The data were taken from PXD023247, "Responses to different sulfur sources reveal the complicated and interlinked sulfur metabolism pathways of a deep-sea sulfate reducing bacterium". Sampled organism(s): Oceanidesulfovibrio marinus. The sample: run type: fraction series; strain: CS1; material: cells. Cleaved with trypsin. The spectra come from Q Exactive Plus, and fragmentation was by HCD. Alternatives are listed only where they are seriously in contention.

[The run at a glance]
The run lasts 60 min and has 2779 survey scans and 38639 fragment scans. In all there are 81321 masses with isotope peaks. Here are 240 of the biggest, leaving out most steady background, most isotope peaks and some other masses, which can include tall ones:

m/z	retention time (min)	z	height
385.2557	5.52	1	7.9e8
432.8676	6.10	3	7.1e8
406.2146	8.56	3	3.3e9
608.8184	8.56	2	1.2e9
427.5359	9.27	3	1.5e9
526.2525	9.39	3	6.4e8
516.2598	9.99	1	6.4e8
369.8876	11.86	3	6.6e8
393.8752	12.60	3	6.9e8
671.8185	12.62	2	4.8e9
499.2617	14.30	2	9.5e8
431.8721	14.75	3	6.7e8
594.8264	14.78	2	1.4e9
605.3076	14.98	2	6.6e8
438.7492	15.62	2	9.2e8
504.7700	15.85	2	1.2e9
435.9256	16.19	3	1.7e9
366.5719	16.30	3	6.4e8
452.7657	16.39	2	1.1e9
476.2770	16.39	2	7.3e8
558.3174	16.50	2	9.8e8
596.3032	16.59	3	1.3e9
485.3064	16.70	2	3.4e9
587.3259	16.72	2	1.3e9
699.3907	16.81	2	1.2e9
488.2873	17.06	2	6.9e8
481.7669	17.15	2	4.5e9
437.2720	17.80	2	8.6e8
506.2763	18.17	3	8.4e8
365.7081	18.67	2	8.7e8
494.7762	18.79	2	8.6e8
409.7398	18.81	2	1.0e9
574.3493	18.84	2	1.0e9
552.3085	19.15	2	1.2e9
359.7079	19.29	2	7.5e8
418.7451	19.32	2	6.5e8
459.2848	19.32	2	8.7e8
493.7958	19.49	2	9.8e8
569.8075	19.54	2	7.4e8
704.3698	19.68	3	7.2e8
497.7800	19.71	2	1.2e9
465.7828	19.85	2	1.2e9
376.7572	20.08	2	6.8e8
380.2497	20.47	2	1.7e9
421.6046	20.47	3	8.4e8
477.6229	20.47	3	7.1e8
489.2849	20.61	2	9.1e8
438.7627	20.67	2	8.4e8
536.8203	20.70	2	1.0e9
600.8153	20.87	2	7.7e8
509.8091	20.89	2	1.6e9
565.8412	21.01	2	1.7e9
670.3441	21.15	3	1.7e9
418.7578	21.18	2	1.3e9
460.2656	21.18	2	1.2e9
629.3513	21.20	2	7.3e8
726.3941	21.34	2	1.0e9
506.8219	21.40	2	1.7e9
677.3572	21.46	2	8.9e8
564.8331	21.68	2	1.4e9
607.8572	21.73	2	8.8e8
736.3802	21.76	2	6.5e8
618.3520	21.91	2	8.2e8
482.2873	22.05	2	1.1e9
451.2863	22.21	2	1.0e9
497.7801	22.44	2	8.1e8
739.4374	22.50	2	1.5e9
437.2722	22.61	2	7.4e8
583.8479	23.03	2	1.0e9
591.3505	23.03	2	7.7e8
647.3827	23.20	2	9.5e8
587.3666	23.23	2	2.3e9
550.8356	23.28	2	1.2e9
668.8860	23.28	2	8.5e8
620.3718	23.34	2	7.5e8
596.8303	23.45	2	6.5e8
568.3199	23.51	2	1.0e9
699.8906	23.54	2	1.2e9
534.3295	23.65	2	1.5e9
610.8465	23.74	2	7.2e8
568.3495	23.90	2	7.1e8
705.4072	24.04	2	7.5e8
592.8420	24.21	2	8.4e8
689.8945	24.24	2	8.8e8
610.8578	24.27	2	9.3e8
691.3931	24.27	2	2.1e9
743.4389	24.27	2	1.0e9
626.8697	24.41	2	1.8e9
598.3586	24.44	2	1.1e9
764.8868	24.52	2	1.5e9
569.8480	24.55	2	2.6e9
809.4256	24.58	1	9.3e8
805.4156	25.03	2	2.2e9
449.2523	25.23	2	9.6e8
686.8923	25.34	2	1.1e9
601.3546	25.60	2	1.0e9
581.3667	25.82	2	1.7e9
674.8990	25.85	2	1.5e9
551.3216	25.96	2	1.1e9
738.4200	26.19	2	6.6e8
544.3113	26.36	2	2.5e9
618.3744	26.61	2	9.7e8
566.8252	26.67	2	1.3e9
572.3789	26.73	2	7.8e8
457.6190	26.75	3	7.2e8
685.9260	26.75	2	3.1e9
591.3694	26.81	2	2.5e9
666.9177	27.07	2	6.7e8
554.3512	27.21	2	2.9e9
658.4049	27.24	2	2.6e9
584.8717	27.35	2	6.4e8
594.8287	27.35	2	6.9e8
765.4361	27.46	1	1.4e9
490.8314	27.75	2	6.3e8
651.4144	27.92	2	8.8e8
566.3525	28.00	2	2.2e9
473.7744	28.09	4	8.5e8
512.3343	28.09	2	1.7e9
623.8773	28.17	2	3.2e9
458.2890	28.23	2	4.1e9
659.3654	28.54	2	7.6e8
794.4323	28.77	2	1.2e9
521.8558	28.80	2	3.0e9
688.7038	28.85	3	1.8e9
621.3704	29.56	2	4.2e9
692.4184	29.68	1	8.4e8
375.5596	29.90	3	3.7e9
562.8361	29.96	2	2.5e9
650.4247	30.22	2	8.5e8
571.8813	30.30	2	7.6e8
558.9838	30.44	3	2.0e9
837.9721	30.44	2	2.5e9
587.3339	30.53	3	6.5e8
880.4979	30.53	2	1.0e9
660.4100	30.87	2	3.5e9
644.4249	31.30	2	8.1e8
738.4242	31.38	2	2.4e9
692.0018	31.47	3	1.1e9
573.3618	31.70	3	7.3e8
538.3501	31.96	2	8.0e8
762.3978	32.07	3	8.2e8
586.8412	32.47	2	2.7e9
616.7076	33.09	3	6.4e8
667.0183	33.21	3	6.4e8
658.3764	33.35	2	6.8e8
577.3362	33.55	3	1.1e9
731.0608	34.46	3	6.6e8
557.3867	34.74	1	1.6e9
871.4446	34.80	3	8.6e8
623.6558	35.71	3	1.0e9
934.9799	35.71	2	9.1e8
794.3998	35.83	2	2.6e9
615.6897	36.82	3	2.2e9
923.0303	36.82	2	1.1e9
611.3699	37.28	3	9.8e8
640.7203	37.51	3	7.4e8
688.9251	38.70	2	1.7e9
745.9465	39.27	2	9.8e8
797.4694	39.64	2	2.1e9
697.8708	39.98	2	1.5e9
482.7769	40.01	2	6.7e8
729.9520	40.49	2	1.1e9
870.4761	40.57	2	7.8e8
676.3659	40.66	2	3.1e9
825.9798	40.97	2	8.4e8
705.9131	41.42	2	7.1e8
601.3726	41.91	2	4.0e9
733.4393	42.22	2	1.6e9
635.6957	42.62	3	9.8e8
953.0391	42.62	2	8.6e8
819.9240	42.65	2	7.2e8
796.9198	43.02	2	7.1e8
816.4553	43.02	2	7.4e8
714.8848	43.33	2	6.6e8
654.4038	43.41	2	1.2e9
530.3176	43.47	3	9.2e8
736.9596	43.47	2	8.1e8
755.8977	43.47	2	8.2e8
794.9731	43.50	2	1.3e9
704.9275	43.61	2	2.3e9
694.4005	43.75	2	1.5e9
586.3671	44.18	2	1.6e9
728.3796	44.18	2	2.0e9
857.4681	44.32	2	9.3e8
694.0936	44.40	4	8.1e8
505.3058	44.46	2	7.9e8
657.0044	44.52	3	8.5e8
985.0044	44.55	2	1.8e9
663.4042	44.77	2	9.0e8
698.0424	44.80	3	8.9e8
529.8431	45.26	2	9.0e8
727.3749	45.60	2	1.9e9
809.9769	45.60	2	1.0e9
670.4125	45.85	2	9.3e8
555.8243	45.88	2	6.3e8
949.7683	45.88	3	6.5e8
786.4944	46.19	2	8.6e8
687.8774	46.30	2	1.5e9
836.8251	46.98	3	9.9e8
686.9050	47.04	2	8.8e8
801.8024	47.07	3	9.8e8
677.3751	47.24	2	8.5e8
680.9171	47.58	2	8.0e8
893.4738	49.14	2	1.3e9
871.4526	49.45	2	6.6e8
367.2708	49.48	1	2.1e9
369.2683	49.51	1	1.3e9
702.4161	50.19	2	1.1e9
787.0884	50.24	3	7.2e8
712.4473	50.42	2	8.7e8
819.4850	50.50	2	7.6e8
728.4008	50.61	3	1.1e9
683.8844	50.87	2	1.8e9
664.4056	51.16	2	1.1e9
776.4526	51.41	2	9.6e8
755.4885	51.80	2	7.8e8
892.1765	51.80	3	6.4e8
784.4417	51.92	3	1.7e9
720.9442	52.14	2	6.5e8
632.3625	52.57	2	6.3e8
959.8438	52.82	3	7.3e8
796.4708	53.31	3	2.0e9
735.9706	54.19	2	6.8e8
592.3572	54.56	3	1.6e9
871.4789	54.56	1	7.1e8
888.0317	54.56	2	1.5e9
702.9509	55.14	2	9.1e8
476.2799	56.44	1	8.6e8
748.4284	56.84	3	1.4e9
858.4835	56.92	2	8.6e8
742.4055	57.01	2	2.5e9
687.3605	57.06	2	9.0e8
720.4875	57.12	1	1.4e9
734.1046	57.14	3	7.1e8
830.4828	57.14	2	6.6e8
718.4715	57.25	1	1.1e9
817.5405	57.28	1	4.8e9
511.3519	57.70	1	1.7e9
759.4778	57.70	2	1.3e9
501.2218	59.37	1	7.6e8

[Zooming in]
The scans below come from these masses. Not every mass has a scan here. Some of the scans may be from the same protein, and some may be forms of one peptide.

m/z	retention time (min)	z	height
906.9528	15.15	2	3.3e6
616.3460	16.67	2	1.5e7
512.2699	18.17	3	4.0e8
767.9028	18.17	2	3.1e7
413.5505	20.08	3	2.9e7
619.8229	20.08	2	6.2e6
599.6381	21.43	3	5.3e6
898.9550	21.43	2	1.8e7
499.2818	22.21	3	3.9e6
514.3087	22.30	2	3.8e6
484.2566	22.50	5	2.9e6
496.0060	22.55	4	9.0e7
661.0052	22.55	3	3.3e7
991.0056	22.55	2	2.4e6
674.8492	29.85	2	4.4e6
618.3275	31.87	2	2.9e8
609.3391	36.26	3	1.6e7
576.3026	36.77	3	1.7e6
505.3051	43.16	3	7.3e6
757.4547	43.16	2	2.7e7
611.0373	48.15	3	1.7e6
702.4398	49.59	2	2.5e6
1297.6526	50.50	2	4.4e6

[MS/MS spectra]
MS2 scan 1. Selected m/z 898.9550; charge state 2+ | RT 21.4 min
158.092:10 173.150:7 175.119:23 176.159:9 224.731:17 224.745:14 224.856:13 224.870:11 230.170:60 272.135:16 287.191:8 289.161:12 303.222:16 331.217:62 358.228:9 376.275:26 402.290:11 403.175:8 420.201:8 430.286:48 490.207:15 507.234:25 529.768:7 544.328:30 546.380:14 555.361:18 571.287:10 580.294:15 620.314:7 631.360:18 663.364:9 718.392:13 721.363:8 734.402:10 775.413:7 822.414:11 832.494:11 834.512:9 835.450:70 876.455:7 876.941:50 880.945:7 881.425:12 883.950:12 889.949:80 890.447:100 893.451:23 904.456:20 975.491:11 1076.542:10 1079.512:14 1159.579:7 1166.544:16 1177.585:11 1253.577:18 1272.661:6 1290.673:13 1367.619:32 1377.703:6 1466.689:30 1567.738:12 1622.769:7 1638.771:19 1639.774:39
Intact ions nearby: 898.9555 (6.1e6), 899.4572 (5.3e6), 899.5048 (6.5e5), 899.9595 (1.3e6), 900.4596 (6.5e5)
Peak annotations: y1 +R = 175.119, y3 +GG = 289.161, y4 +M = 420.201, y5 +S = 507.234, y6 +I = 620.314, y7 +T = 721.363, y8 +T = 822.414, y9 +A = 893.451, y11 +GE = 1079.512, y12 +S = 1166.544, y13 +S = 1253.577, y14 +N = 1367.619, y15 +V = 1466.689, b1 +[TMT6plex]-T = 331.217, b2 +V = 430.286, b3 +N = 544.328, b4 +S = 631.360, b5 +S = 718.392, b6 +G = 775.413, b7 +E = 904.456, b8 +A = 975.491, b9 +T = 1076.542, b10 +T = 1177.585, b11 +I = 1290.673, b12 +S = 1377.703, y1-NH3 = 158.092, y3-NH3 = 272.135, y4-NH3 = 403.175, y5-NH3 = 490.207, b10-H2O = 1159.579, b11-H2O = 1272.661, a1 = 303.222, a2 = 402.290, precursor-H2O++ = 889.949, precursor-NH3++ = 890.447, cleaved tag = 230.170
Suggested sequence: [TMT6plex]-TVNSSGEATTISMGGR
Estimated confidence: firm, 99%

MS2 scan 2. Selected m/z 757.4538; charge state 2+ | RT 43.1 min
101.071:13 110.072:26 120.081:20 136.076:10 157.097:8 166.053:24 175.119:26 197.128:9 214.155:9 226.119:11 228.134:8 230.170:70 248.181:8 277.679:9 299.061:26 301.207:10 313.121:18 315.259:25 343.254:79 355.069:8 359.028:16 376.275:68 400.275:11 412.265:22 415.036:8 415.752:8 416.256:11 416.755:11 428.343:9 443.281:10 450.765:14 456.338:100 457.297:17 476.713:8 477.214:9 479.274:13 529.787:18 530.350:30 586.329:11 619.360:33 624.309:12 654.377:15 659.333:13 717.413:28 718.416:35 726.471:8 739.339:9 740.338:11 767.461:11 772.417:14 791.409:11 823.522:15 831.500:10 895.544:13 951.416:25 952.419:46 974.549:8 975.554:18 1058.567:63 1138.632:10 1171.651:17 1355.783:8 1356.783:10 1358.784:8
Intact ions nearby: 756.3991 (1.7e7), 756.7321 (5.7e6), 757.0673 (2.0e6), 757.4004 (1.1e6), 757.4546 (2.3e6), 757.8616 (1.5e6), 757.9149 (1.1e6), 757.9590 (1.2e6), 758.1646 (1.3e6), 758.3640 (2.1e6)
Peak annotations: y1 +K[TMT6plex] = 376.275, y4 +AGD = 619.360, y6 +GD = 791.409, y9 +PGL = 1058.567, y9++ = 529.787, y10 +L = 1171.651, y10++ = 586.329, b1 +[TMT6plex]-I = 343.254, b2 +L = 456.338, b7 = 895.544, b10 +AGD = 1138.632, a1 = 315.259, a2 = 428.343, int. GLG = 228.134, cleaved tag = 230.170
Suggested sequence: [TMT6plex]-ILPGLGDAGDK[TMT6plex]
Estimated confidence: firm, 98%

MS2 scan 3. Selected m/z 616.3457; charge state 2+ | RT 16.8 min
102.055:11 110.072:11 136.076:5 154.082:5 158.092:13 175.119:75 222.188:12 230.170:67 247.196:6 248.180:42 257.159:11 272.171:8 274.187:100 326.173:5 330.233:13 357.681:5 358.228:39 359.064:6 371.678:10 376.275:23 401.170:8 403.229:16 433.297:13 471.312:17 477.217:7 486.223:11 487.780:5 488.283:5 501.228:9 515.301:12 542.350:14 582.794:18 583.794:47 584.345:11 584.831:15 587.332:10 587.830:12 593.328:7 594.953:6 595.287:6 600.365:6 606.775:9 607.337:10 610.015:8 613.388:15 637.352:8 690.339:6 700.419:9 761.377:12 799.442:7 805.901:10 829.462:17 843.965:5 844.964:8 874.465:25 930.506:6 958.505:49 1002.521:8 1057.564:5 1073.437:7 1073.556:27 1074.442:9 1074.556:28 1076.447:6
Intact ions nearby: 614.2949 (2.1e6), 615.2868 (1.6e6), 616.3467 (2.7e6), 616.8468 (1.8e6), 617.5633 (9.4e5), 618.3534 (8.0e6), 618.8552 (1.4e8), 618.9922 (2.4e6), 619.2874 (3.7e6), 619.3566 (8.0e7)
Peak annotations: y1 +R = 175.119, y2 +V = 274.187, y3 +E = 403.229, y6 +ASE = 690.339, y7 +A = 761.377, y8 +L = 874.465, b1 +[TMT6plex]-Q = 358.228, b2 +L = 471.312, b3 +A = 542.350, b4 +A = 613.388, b5 +S = 700.419, b6 +E = 829.462, b7 +E = 958.505, b8 +V = 1057.564, y1-NH3 = 158.092, y2-NH3 = 257.159, a1 = 330.233, a7 = 930.506, precursor-H2O++ = 607.337, Imm-E = 102.055, cleaved tag = 230.170
Suggested sequence: [TMT6plex]-QLAASEEVR
Estimated confidence: firm, 99%

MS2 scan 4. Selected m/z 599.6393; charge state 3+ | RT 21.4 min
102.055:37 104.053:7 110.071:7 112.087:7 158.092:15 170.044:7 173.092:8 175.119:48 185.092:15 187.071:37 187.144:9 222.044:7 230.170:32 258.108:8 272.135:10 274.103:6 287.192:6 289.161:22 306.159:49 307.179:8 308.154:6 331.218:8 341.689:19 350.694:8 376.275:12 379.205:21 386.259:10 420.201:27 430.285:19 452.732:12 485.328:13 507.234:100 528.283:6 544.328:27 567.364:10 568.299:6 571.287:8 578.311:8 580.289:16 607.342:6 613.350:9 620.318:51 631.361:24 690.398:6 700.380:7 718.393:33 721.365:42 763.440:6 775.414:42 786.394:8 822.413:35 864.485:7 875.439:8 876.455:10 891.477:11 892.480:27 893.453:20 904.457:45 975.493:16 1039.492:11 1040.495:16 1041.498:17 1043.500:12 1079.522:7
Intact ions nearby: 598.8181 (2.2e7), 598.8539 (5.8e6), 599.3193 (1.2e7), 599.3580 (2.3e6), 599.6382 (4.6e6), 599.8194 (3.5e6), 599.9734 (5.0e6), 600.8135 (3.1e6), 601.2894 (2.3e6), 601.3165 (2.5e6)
Same neutral mass as scan 1, in a different charge state and at about the same time. Shared peaks include scan 1's y3, y4, y5, y6, y7, y8, y9 and y11.
Peak annotations: y1 +R = 175.119, y3 +GG = 289.161, y4 +M = 420.201, y5 +S = 507.234, y6 +I = 620.318, y7 +T = 721.365, y8 +T = 822.413, y9 +A = 893.453, y11 +GE = 1079.522, b1 +[TMT6plex]-T = 331.218, b2 +V = 430.285, b3 +N = 544.328, b4 +S = 631.361, b5 +S = 718.393, b6 +G = 775.414, b7 +E = 904.457, b8 +A = 975.493, y1-NH3 = 158.092, y3-NH3 = 272.135, y9-H2O = 875.439, b4-H2O = 613.350, b5-H2O = 700.380, a5 = 690.398, int. AT = 173.092, int. GE = 187.071, int. GEA = 258.108, int. SGE = 274.103, Imm-E = 102.055, Imm-M = 104.053, Imm-R-NH3 = 112.087, cleaved tag = 230.170
Suggested sequence: [TMT6plex]-TVNSSGEATTISMGGR
Estimated confidence: firm, 99%

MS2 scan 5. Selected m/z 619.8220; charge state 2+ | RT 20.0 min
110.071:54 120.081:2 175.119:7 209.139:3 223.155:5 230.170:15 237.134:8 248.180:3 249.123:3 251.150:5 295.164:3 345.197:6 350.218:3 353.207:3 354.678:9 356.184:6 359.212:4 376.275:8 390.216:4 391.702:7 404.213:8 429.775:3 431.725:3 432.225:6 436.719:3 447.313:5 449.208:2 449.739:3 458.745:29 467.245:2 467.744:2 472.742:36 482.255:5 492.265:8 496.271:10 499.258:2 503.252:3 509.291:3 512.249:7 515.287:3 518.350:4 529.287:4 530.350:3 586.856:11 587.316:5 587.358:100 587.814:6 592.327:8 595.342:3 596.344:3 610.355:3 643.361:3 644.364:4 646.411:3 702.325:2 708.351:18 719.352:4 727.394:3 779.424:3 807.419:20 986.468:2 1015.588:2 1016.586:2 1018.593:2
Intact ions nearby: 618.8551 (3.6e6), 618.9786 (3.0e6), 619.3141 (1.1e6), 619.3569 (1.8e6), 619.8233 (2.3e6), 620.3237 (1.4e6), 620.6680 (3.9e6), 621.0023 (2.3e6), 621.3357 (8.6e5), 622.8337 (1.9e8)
Peak annotations: y2 +IY = 295.164, y3 +H = 432.225, b1 +[TMT6plex]-E = 359.212, b2 +H = 496.271, b4 +PD = 708.351, b4++ = 354.678, b5 +V = 807.419, b5++ = 404.213, b6++ +H = 472.742, b7++ +I = 529.287, a5 = 779.424, int. VHI = 350.218, Imm-H = 110.071, cleaved tag = 230.170
Suggested sequence: [TMT6plex]-EHPDVHIY
Estimated confidence: good, 95%

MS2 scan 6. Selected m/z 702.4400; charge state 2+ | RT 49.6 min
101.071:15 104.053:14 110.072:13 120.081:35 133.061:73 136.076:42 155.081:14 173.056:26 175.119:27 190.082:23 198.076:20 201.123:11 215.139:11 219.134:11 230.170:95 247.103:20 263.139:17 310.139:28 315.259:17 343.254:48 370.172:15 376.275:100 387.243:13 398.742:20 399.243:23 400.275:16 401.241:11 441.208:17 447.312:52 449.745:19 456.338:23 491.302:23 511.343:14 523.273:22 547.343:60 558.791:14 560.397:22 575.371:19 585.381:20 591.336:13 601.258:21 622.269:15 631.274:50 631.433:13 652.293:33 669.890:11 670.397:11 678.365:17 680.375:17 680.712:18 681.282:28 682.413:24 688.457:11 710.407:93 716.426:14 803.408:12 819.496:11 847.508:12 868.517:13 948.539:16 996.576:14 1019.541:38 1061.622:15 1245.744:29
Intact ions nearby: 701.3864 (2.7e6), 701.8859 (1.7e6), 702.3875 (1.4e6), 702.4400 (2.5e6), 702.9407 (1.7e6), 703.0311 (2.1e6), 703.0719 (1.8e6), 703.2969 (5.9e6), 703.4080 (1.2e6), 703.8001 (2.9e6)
Peak annotations: y1 +K[TMT6plex] = 376.275, y2 +A = 447.312, y3 +Q = 575.371, y4 +L = 688.457, y5 +M = 819.496, y6 +E = 948.539, y7 +I = 1061.622, b1 +[TMT6plex]-L = 343.254, b2 +I = 456.338, b3 +E = 585.381, b4 +M = 716.426, a1 = 315.259, Imm-Q = 101.071, Imm-M = 104.053, cleaved tag = 230.170
Suggested sequence: [TMT6plex]-LIEMLQAK[TMT6plex]
Estimated confidence: firm, 99%

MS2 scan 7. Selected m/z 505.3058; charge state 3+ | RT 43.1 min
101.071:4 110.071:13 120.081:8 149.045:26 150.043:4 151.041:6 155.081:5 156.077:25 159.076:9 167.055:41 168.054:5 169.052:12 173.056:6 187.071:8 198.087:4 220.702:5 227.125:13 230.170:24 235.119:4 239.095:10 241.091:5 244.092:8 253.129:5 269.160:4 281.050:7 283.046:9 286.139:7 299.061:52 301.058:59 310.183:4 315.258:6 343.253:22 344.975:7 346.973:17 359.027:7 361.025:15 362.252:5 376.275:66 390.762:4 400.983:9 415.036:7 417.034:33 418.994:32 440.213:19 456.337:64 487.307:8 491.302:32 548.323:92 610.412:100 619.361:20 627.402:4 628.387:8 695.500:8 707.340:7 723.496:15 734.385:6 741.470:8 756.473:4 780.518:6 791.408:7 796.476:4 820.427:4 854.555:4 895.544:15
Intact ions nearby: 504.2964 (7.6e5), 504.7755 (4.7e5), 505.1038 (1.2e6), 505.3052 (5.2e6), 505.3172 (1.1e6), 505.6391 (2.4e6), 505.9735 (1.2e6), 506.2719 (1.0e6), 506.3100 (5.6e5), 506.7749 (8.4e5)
Same neutral mass as scan 2, at another charge and at about the same time. Shared peaks include scan 2's b1, b2, b7, y1, y4 and y6.
Peak annotations: y1 +K[TMT6plex] = 376.275, y2 +D = 491.302, y3 +G = 548.323, y4 +A = 619.361, y4++ = 310.183, y5 +D = 734.385, y6 +G = 791.408, b1 +[TMT6plex]-I = 343.253, b2 +L = 456.337, b4 +PG = 610.412, b5 +L = 723.496, b6 +G = 780.518, b7 +D = 895.544, a1 = 315.258, a5 = 695.500, int. PG = 155.081, int. DA-CO = 159.076, int. GD = 173.056, int. DA = 187.071, int. GDA = 244.092, int. LGD = 286.139, int. PGLGD = 440.213, cleaved tag = 230.170
Suggested sequence: [TMT6plex]-ILPGLGDAGDK[TMT6plex]
Estimated confidence: firm, 99%

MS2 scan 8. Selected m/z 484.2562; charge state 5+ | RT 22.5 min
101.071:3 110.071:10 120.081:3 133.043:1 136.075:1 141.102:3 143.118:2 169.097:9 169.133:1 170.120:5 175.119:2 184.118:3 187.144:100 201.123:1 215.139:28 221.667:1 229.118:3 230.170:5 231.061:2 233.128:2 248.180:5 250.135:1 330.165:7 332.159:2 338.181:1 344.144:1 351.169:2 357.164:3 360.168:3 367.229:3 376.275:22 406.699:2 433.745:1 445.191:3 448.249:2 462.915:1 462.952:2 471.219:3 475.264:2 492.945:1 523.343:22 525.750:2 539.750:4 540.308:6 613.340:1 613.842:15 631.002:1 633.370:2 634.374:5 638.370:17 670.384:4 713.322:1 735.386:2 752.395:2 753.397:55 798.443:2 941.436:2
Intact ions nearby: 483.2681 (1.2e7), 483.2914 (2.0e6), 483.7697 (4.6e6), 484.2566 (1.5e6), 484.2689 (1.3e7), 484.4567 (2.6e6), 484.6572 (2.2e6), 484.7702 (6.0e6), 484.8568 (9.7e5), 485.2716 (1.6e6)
Peak annotations: none
Suggested sequence: no reliable match

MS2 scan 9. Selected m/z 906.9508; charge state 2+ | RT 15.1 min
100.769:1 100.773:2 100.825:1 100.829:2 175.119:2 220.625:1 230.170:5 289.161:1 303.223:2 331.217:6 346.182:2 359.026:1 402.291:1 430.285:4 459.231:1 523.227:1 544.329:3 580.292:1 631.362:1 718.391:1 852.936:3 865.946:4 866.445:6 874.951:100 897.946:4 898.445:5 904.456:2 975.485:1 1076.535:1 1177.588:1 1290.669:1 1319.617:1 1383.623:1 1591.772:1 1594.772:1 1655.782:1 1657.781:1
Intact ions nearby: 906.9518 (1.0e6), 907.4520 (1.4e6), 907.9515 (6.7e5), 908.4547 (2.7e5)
Compared with scan 4, this peptide measures about 15.99 Da heavier. Recurring here: that scan's b2, b3, b4, b5, b7, b8, y1 and y3. Shifted by that mass: scan 4's y5 to 523.227.
Peak annotations: y1 +R = 175.119, y3 +GG = 289.161, y5 +SM[Oxidation] = 523.227, y14 = 1383.623, b1 +[TMT6plex]-T = 331.217, b2 +V = 430.285, b3 +N = 544.329, b4 +S = 631.362, b5 +S = 718.391, b7 +GE = 904.456, b8 +A = 975.485, b9 +T = 1076.535, b10 +T = 1177.588, b11 +I = 1290.669, y5-CH4SO = 459.231, y14-CH4SO = 1319.617, a1 = 303.223, a2 = 402.291, precursor-CH4SO++ = 874.951, precursor-H2O++ = 897.946, cleaved tag = 230.170, precursor-H2O++ iso1 = 898.445
Suggested sequence: [TMT6plex]-TVNSSGEATTISM[Oxidation]GGR
Estimated confidence: firm, 99%

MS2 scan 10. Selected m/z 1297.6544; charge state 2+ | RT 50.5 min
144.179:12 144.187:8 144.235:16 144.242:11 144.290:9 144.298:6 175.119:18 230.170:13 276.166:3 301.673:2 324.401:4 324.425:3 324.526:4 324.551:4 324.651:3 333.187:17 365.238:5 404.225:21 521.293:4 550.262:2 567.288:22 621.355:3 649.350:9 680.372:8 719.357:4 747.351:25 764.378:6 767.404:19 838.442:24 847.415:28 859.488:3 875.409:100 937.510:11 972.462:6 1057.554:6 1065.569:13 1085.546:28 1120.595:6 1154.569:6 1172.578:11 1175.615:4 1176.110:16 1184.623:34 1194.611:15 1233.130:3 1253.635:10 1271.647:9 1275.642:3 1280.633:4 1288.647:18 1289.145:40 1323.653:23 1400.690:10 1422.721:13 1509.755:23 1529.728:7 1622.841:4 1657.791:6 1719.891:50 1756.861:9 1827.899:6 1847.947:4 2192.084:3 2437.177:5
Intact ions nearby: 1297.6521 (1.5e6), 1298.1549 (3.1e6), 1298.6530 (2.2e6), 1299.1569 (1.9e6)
Peak annotations: none
Suggested sequence: none found

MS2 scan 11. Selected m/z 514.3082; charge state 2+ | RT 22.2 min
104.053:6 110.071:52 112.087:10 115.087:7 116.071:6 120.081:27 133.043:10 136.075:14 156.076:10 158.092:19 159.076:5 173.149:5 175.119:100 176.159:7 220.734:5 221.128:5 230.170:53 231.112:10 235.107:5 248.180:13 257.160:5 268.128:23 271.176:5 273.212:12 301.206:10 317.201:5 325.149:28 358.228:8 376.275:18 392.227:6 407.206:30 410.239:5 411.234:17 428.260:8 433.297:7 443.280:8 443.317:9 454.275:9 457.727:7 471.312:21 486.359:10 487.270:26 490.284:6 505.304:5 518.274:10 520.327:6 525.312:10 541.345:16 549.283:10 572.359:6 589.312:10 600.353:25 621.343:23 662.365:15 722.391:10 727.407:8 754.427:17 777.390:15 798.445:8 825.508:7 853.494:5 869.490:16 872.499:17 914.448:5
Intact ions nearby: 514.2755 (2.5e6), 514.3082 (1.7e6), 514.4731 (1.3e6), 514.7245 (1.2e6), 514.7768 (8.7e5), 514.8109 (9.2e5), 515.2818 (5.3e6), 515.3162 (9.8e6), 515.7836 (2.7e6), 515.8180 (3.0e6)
Peak annotations: y1 +R = 175.119, y4 +PGV = 428.260, y5 +L = 541.345, y5++ = 271.176, b1 +[TMT6plex]-Q = 358.228, b2 +E = 487.270, b3 +L = 600.353, b5 +PG = 754.427, b6 +V = 853.494, y1-NH3 = 158.092, y2-NH3 = 257.160, y4-NH3 = 411.234, a3 = 572.359, precursor-H2O++ = 505.304, Imm-R-NH3 = 112.087, cleaved tag = 230.170
Suggested sequence: [TMT6plex]-QELPGVR
Estimated confidence: good, 95%

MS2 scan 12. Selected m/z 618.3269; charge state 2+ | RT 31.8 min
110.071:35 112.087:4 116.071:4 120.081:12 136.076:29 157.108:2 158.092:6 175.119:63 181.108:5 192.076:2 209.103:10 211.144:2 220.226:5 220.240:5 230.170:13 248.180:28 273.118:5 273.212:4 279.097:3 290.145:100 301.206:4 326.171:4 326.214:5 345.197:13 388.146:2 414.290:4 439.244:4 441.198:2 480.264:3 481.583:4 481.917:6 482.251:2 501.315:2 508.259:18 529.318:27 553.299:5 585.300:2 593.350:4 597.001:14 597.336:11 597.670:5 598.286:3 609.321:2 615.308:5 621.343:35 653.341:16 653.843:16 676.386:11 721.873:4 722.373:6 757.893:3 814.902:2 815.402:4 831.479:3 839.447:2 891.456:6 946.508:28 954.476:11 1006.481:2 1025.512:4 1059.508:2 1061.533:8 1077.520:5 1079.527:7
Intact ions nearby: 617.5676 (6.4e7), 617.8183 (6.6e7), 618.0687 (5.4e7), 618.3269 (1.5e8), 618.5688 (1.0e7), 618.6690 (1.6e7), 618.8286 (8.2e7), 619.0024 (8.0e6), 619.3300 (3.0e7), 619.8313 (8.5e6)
Peak annotations: y1 +R = 175.119, y2 +D = 290.145, y5 +PLD = 615.308, y7 +YL = 891.456, b1 +[TMT6plex]-D = 345.197, b2 +Y = 508.259, b3 +L = 621.343, b5 +PL = 831.479, b6 +D = 946.508, b7 +D = 1061.533, y1-H2O = 157.108, y1-NH3 = 158.092, y2-NH3 = 273.118, y3-NH3 = 388.146, y5-NH3 = 598.286, a2 = 480.264, a3 = 593.350, precursor-H2O++ = 609.321, int. LP = 211.144, int. PLD = 326.171, int. PLDD = 441.198, Imm-R-NH3 = 112.087, Imm-Y = 136.076, cleaved tag = 230.170
Suggested sequence: [TMT6plex]-DYLPLDDR
Estimated confidence: firm, 99%

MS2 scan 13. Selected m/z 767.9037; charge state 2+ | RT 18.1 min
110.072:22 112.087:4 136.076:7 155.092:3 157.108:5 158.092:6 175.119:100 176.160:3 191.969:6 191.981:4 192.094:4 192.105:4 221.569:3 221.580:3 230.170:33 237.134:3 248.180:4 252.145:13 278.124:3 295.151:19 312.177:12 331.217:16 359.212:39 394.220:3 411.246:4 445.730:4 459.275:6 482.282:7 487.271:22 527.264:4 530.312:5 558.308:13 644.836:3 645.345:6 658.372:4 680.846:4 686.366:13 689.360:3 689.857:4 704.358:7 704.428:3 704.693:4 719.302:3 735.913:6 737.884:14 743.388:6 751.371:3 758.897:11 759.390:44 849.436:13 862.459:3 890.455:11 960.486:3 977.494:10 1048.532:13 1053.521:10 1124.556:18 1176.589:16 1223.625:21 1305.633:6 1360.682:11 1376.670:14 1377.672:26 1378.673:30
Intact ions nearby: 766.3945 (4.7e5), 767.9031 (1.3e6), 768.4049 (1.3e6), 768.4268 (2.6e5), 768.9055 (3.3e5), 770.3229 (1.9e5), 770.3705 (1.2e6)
Peak annotations: y1 +R = 175.119, y2 +H = 312.177, y3 +V = 411.246, y4 +A = 482.282, y5 +Y = 645.345, y7 +GF = 849.436, y8 +Q = 977.494, y9 +A = 1048.532, y10 +Q = 1176.589, b1 +[TMT6plex]-E = 359.212, b2 +Q = 487.271, b3 +A = 558.308, b4 +Q = 686.366, b5 +G = 743.388, b6 +F = 890.455, b7 +Y = 1053.521, b8 +A = 1124.556, b9 +V = 1223.625, b10 +H = 1360.682, b10++ = 680.846, y1-H2O = 157.108, y1-NH3 = 158.092, y2-NH3 = 295.151, y3-NH3 = 394.220, a1 = 331.217, a2 = 459.275, a3 = 530.312, a4 = 658.372, a6 = 862.459, precursor-H2O++ = 758.897, precursor-NH3++ = 759.390, int. VH = 237.134, Imm-H = 110.072, Imm-R-NH3 = 112.087, Imm-Y = 136.076, cleaved tag = 230.170
Suggested sequence: [TMT6plex]-EQAQGFYAVHR
Estimated confidence: firm, 99%

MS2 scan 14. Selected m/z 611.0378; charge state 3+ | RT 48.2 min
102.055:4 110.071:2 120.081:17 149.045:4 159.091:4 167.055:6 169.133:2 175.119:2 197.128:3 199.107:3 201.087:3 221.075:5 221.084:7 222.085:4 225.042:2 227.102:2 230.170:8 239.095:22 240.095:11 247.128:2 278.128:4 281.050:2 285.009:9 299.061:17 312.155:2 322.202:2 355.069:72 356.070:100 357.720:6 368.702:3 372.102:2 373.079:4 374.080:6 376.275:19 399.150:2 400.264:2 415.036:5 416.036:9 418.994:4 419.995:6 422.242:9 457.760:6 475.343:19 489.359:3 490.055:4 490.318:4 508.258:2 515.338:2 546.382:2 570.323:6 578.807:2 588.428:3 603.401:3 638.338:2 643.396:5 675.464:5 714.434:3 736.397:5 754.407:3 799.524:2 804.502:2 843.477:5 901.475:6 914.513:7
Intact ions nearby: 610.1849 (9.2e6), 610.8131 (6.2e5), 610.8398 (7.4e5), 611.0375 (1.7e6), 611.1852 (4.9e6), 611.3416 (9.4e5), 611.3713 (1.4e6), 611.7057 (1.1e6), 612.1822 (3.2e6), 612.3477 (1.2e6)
Peak annotations: none
Suggested sequence: not identified

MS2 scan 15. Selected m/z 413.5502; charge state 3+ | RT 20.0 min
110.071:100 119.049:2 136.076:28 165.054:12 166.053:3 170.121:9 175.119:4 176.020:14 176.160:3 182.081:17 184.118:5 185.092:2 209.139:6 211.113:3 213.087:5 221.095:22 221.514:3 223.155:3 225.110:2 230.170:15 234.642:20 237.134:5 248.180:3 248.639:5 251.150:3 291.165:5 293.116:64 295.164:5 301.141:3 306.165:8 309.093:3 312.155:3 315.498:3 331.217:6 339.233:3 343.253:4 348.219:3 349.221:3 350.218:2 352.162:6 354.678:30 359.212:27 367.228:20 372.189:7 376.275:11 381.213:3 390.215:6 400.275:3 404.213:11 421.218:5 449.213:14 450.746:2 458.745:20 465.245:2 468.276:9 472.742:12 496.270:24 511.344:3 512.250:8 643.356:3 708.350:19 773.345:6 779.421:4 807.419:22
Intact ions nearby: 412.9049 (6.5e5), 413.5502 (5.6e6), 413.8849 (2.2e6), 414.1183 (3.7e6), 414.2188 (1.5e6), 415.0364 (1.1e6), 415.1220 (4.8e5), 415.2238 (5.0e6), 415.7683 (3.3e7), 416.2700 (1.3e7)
Same neutral mass as scan 5, at another charge and at about the same time. Recurring here: scan 5's b1, b2, b4, b4++, b5, b5++, b6++ and y2.
Peak annotations: y1 +Y = 182.081, y2 +I = 295.164, y6++ = 372.189, b1 +[TMT6plex]-E = 359.212, b2 +H = 496.270, b2++ = 248.639, b4 +PD = 708.350, b4++ = 354.678, b5 +V = 807.419, b5++ = 404.213, b6++ +H = 472.742, a1 = 331.217, a2 = 468.276, a5 = 779.421, int. PD-CO = 185.092, int. VH-CO = 209.139, int. PD = 213.087, int. HI-CO = 223.155, int. VH = 237.134, int. HI = 251.150, int. PDV = 312.155, int. VHI = 350.218, int. DVH = 352.162, int. HPDV = 449.213, int. DVHI = 465.245, Imm-H = 110.071, Imm-Y = 136.076, cleaved tag = 230.170
Suggested sequence: [TMT6plex]-EHPDVHIY
Estimated confidence: good, 95%

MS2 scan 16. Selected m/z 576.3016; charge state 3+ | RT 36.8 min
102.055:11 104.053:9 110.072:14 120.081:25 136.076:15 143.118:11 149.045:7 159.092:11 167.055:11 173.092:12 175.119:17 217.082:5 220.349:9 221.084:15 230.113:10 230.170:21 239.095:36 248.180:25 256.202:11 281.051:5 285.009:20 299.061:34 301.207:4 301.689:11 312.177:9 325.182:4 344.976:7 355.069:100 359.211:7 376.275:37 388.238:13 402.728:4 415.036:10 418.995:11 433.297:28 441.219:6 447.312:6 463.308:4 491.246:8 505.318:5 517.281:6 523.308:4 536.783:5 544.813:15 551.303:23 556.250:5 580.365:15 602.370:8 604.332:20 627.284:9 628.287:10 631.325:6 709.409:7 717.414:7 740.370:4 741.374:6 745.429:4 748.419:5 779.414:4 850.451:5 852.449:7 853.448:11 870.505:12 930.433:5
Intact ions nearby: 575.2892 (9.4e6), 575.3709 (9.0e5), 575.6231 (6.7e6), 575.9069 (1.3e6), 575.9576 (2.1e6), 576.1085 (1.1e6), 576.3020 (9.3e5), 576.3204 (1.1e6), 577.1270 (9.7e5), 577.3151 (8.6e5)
Peak annotations: none
Suggested sequence: not identified
Some peaks fit a peptide that may have been co-isolated: [TMT6plex]-ASYPFGMLADEHR, 3+, precursor 574.95. Ions: y1 = 175.119, y2 = 312.177, b2 = 388.238, y3 = 441.219, b3 = 551.303, y4 = 556.250, y5 = 627.284, y6 = 740.370, b6 = 852.449

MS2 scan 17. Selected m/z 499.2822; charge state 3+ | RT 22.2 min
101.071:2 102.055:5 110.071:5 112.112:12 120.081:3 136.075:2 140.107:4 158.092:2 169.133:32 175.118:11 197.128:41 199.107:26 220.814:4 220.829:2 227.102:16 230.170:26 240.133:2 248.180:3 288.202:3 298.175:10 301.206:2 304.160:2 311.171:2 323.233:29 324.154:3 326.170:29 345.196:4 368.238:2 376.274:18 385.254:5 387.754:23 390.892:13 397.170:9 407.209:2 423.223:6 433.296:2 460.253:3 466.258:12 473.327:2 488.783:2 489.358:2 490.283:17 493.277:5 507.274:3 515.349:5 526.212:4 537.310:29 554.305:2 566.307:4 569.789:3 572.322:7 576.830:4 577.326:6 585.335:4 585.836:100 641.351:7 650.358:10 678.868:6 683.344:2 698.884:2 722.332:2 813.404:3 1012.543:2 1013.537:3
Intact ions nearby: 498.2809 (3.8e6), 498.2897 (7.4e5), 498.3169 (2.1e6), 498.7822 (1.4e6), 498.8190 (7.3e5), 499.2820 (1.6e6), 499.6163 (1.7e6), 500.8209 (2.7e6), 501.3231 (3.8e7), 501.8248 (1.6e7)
Peak annotations: none
Suggested sequence: unknown

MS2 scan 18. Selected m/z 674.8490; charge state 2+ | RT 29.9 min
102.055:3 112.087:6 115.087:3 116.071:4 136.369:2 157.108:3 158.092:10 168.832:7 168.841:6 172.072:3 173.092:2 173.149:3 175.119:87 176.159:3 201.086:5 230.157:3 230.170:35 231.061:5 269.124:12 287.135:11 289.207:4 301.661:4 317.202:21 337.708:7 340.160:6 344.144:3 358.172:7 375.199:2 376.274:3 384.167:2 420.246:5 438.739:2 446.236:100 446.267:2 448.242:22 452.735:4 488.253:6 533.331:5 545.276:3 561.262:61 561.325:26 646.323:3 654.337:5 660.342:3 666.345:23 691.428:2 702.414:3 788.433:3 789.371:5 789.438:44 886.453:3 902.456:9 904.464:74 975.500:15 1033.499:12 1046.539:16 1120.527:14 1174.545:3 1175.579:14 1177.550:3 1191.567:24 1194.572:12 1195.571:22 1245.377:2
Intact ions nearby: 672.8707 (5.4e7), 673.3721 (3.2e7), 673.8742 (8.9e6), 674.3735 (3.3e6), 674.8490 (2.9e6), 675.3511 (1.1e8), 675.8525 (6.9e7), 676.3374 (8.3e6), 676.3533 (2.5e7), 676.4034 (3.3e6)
Peak annotations: none
Suggested sequence: no confident match
Some peaks fit a peptide that may have been co-isolated: [TMT6plex]-SMLLDDAAER, 2+, precursor 675.35. Ions: y1 = 175.119, y3 = 375.199, y4 = 446.236, b2 = 448.242, y5 = 561.262, b3 = 561.325, y7 = 789.371, b5 = 789.438, y8 = 902.456, b6 = 904.464, b7 = 975.500, y9 = 1033.499, b8 = 1046.539, b9 = 1175.579

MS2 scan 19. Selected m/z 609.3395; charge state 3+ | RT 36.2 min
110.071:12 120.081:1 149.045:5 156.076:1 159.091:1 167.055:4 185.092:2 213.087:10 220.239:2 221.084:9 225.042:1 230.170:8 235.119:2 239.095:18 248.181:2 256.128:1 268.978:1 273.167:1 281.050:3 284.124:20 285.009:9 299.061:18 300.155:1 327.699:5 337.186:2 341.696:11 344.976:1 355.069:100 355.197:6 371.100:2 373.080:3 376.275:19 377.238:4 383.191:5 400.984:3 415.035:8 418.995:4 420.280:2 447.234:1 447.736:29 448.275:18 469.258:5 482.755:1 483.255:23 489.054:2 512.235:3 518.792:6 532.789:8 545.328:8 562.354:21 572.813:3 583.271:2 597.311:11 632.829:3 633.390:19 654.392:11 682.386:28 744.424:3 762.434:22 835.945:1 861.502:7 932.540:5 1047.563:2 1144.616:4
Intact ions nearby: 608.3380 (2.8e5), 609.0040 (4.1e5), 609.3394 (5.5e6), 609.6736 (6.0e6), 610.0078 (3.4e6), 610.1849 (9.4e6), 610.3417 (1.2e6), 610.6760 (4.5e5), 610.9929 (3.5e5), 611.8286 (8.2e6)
Peak annotations: y1 +K[TMT6plex] = 376.275, y2 +W = 562.354, y3 +A = 633.390, y4 +E = 762.434, y5 +V = 861.502, y6 +A = 932.540, y7 +D = 1047.563, y8 +P = 1144.616, y8++ = 572.813, b1 +[TMT6plex]-F = 377.238, b2 +A = 448.275, b3 +P = 545.328, b4 +H = 682.386, b4++ = 341.696, b6++ +PD = 447.736, b7++ +A = 483.255, b8++ +V = 532.789, b9++ +E = 597.311, b10++ +A = 632.829, y2-NH3++ = 273.167, y4-H2O = 744.424, a2 = 420.280, a4 = 654.392, int. PD-CO = 185.092, int. PD = 213.087, int. PH = 235.119, int. PDA = 284.124, int. AVE = 300.155, int. PDAV = 383.191, int. PDAVE = 512.235, int. PDAVEA = 583.271, Imm-H = 110.071, Imm-F = 120.081, Imm-W = 159.091, cleaved tag = 230.170
Suggested sequence: [TMT6plex]-FAPHPDAVEAWK[TMT6plex]
Estimated confidence: firm, 99%

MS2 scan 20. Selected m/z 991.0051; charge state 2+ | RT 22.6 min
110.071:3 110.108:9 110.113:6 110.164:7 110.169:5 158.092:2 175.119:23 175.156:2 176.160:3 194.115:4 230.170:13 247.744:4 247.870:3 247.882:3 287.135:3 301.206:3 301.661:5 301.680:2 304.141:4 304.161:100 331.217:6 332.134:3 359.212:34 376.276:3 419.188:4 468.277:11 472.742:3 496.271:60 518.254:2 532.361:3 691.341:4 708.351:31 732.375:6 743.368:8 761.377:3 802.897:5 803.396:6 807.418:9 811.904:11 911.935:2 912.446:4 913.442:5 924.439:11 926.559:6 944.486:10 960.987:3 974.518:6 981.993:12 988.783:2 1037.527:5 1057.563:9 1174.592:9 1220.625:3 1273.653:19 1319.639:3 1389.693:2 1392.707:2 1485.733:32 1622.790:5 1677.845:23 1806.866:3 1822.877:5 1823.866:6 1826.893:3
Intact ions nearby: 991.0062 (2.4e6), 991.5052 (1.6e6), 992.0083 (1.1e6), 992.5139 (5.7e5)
Against scan 5, this peptide measures about 742.37 Da heavier. Recurring here: that scan's b1, b2, b4 and b5. Moved by the same mass: that scan's y2 to 1037.527 (y9 here), y3 to 1174.592 (y10 here).
Peak annotations: y1 +R = 175.119, y2 +E = 304.161, y3 +D = 419.188, y4 +V = 518.254, y7 +TAA = 761.377, y8 +Y = 924.439, y9 +I = 1037.527, y10 +H = 1174.592, y11 +V = 1273.653, y13 +PD = 1485.733, y13++ = 743.368, y14 +H = 1622.790, y14++ = 811.904, b1 +[TMT6plex]-E = 359.212, b2 +H = 496.271, b4 +PD = 708.351, b5 +V = 807.418, b6 +H = 944.486, b7 +I = 1057.563, b8 +Y = 1220.625, b10 +TA = 1392.707, b11++ +A = 732.375, b13 +VD = 1677.845, y1-NH3 = 158.092, y2-NH3 = 287.135, y14-H2O++ = 802.897, a1 = 331.217, a2 = 468.277, precursor-H2O++ = 981.993, Imm-H = 110.071, cleaved tag = 230.170, y14-H2O++ iso1 = 803.396
Suggested sequence: [TMT6plex]-EHPDVHIYTAAVDER
Estimated confidence: firm, 99%

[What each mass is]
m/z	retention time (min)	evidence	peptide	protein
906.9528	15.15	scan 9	[TMT6plex]-TVNSSGEATTISM[Oxidation]GGR	aroC
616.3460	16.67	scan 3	[TMT6plex]-QLAASEEVR	Agmatine deiminase family protein (A0ABX6NKN5)
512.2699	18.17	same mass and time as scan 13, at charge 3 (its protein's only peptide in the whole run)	[TMT6plex]-EQAQGFYAVHR	ndk (rests on one peptide)
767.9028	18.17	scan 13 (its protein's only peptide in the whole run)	[TMT6plex]-EQAQGFYAVHR	ndk (rests on one peptide)
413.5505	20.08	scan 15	[TMT6plex]-EHPDVHIY	upp
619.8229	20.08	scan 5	[TMT6plex]-EHPDVHIY	upp
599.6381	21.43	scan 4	[TMT6plex]-TVNSSGEATTISMGGR	aroC
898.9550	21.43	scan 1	[TMT6plex]-TVNSSGEATTISMGGR	aroC
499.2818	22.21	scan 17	unknown	-
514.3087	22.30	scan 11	[TMT6plex]-QELPGVR	Agmatine deiminase family protein (A0ABX6NKN5)
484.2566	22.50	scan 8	unknown	-
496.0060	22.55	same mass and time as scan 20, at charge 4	[TMT6plex]-EHPDVHIYTAAVDER	upp
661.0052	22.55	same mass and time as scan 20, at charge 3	[TMT6plex]-EHPDVHIYTAAVDER	upp
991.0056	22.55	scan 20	[TMT6plex]-EHPDVHIYTAAVDER	upp
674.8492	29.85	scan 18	unknown	-
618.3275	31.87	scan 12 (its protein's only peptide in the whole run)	[TMT6plex]-DYLPLDDR	Citrate synthase (A0ABX6NME2) (rests on one peptide)
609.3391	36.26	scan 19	[TMT6plex]-FAPHPDAVEAWK[TMT6plex]	aroC
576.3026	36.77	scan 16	unknown	-
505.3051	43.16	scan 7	[TMT6plex]-ILPGLGDAGDK[TMT6plex]	upp
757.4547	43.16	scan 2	[TMT6plex]-ILPGLGDAGDK[TMT6plex]	upp
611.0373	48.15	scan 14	unknown	-
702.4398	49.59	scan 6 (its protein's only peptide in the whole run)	[TMT6plex]-LIEMLQAK[TMT6plex]	Electron transfer flavoprotein subunit beta (A0A6P1ZKR4) (rests on one peptide)
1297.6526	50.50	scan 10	unknown	-

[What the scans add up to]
- Scans 1, 4, 9 and 19: 2 peptides of Chorismate synthase (aroC, A0ABX6NEE7). These scans cover residues 182-193 and 309-324 of its 359 residues.
- Scans 2, 5, 7, 15 and 20: 3 peptides of Uracil phosphoribosyltransferase (upp, A0A6P1ZEZ9). These scans cover residues 171-185 and 192-202 of its 207 residues.
- Scans 3 and 11: 2 peptides of Agmatine deiminase family protein (E8L03_20435, A0ABX6NKN5). These scans cover residues 54-62 and 85-91 of its 371 residues.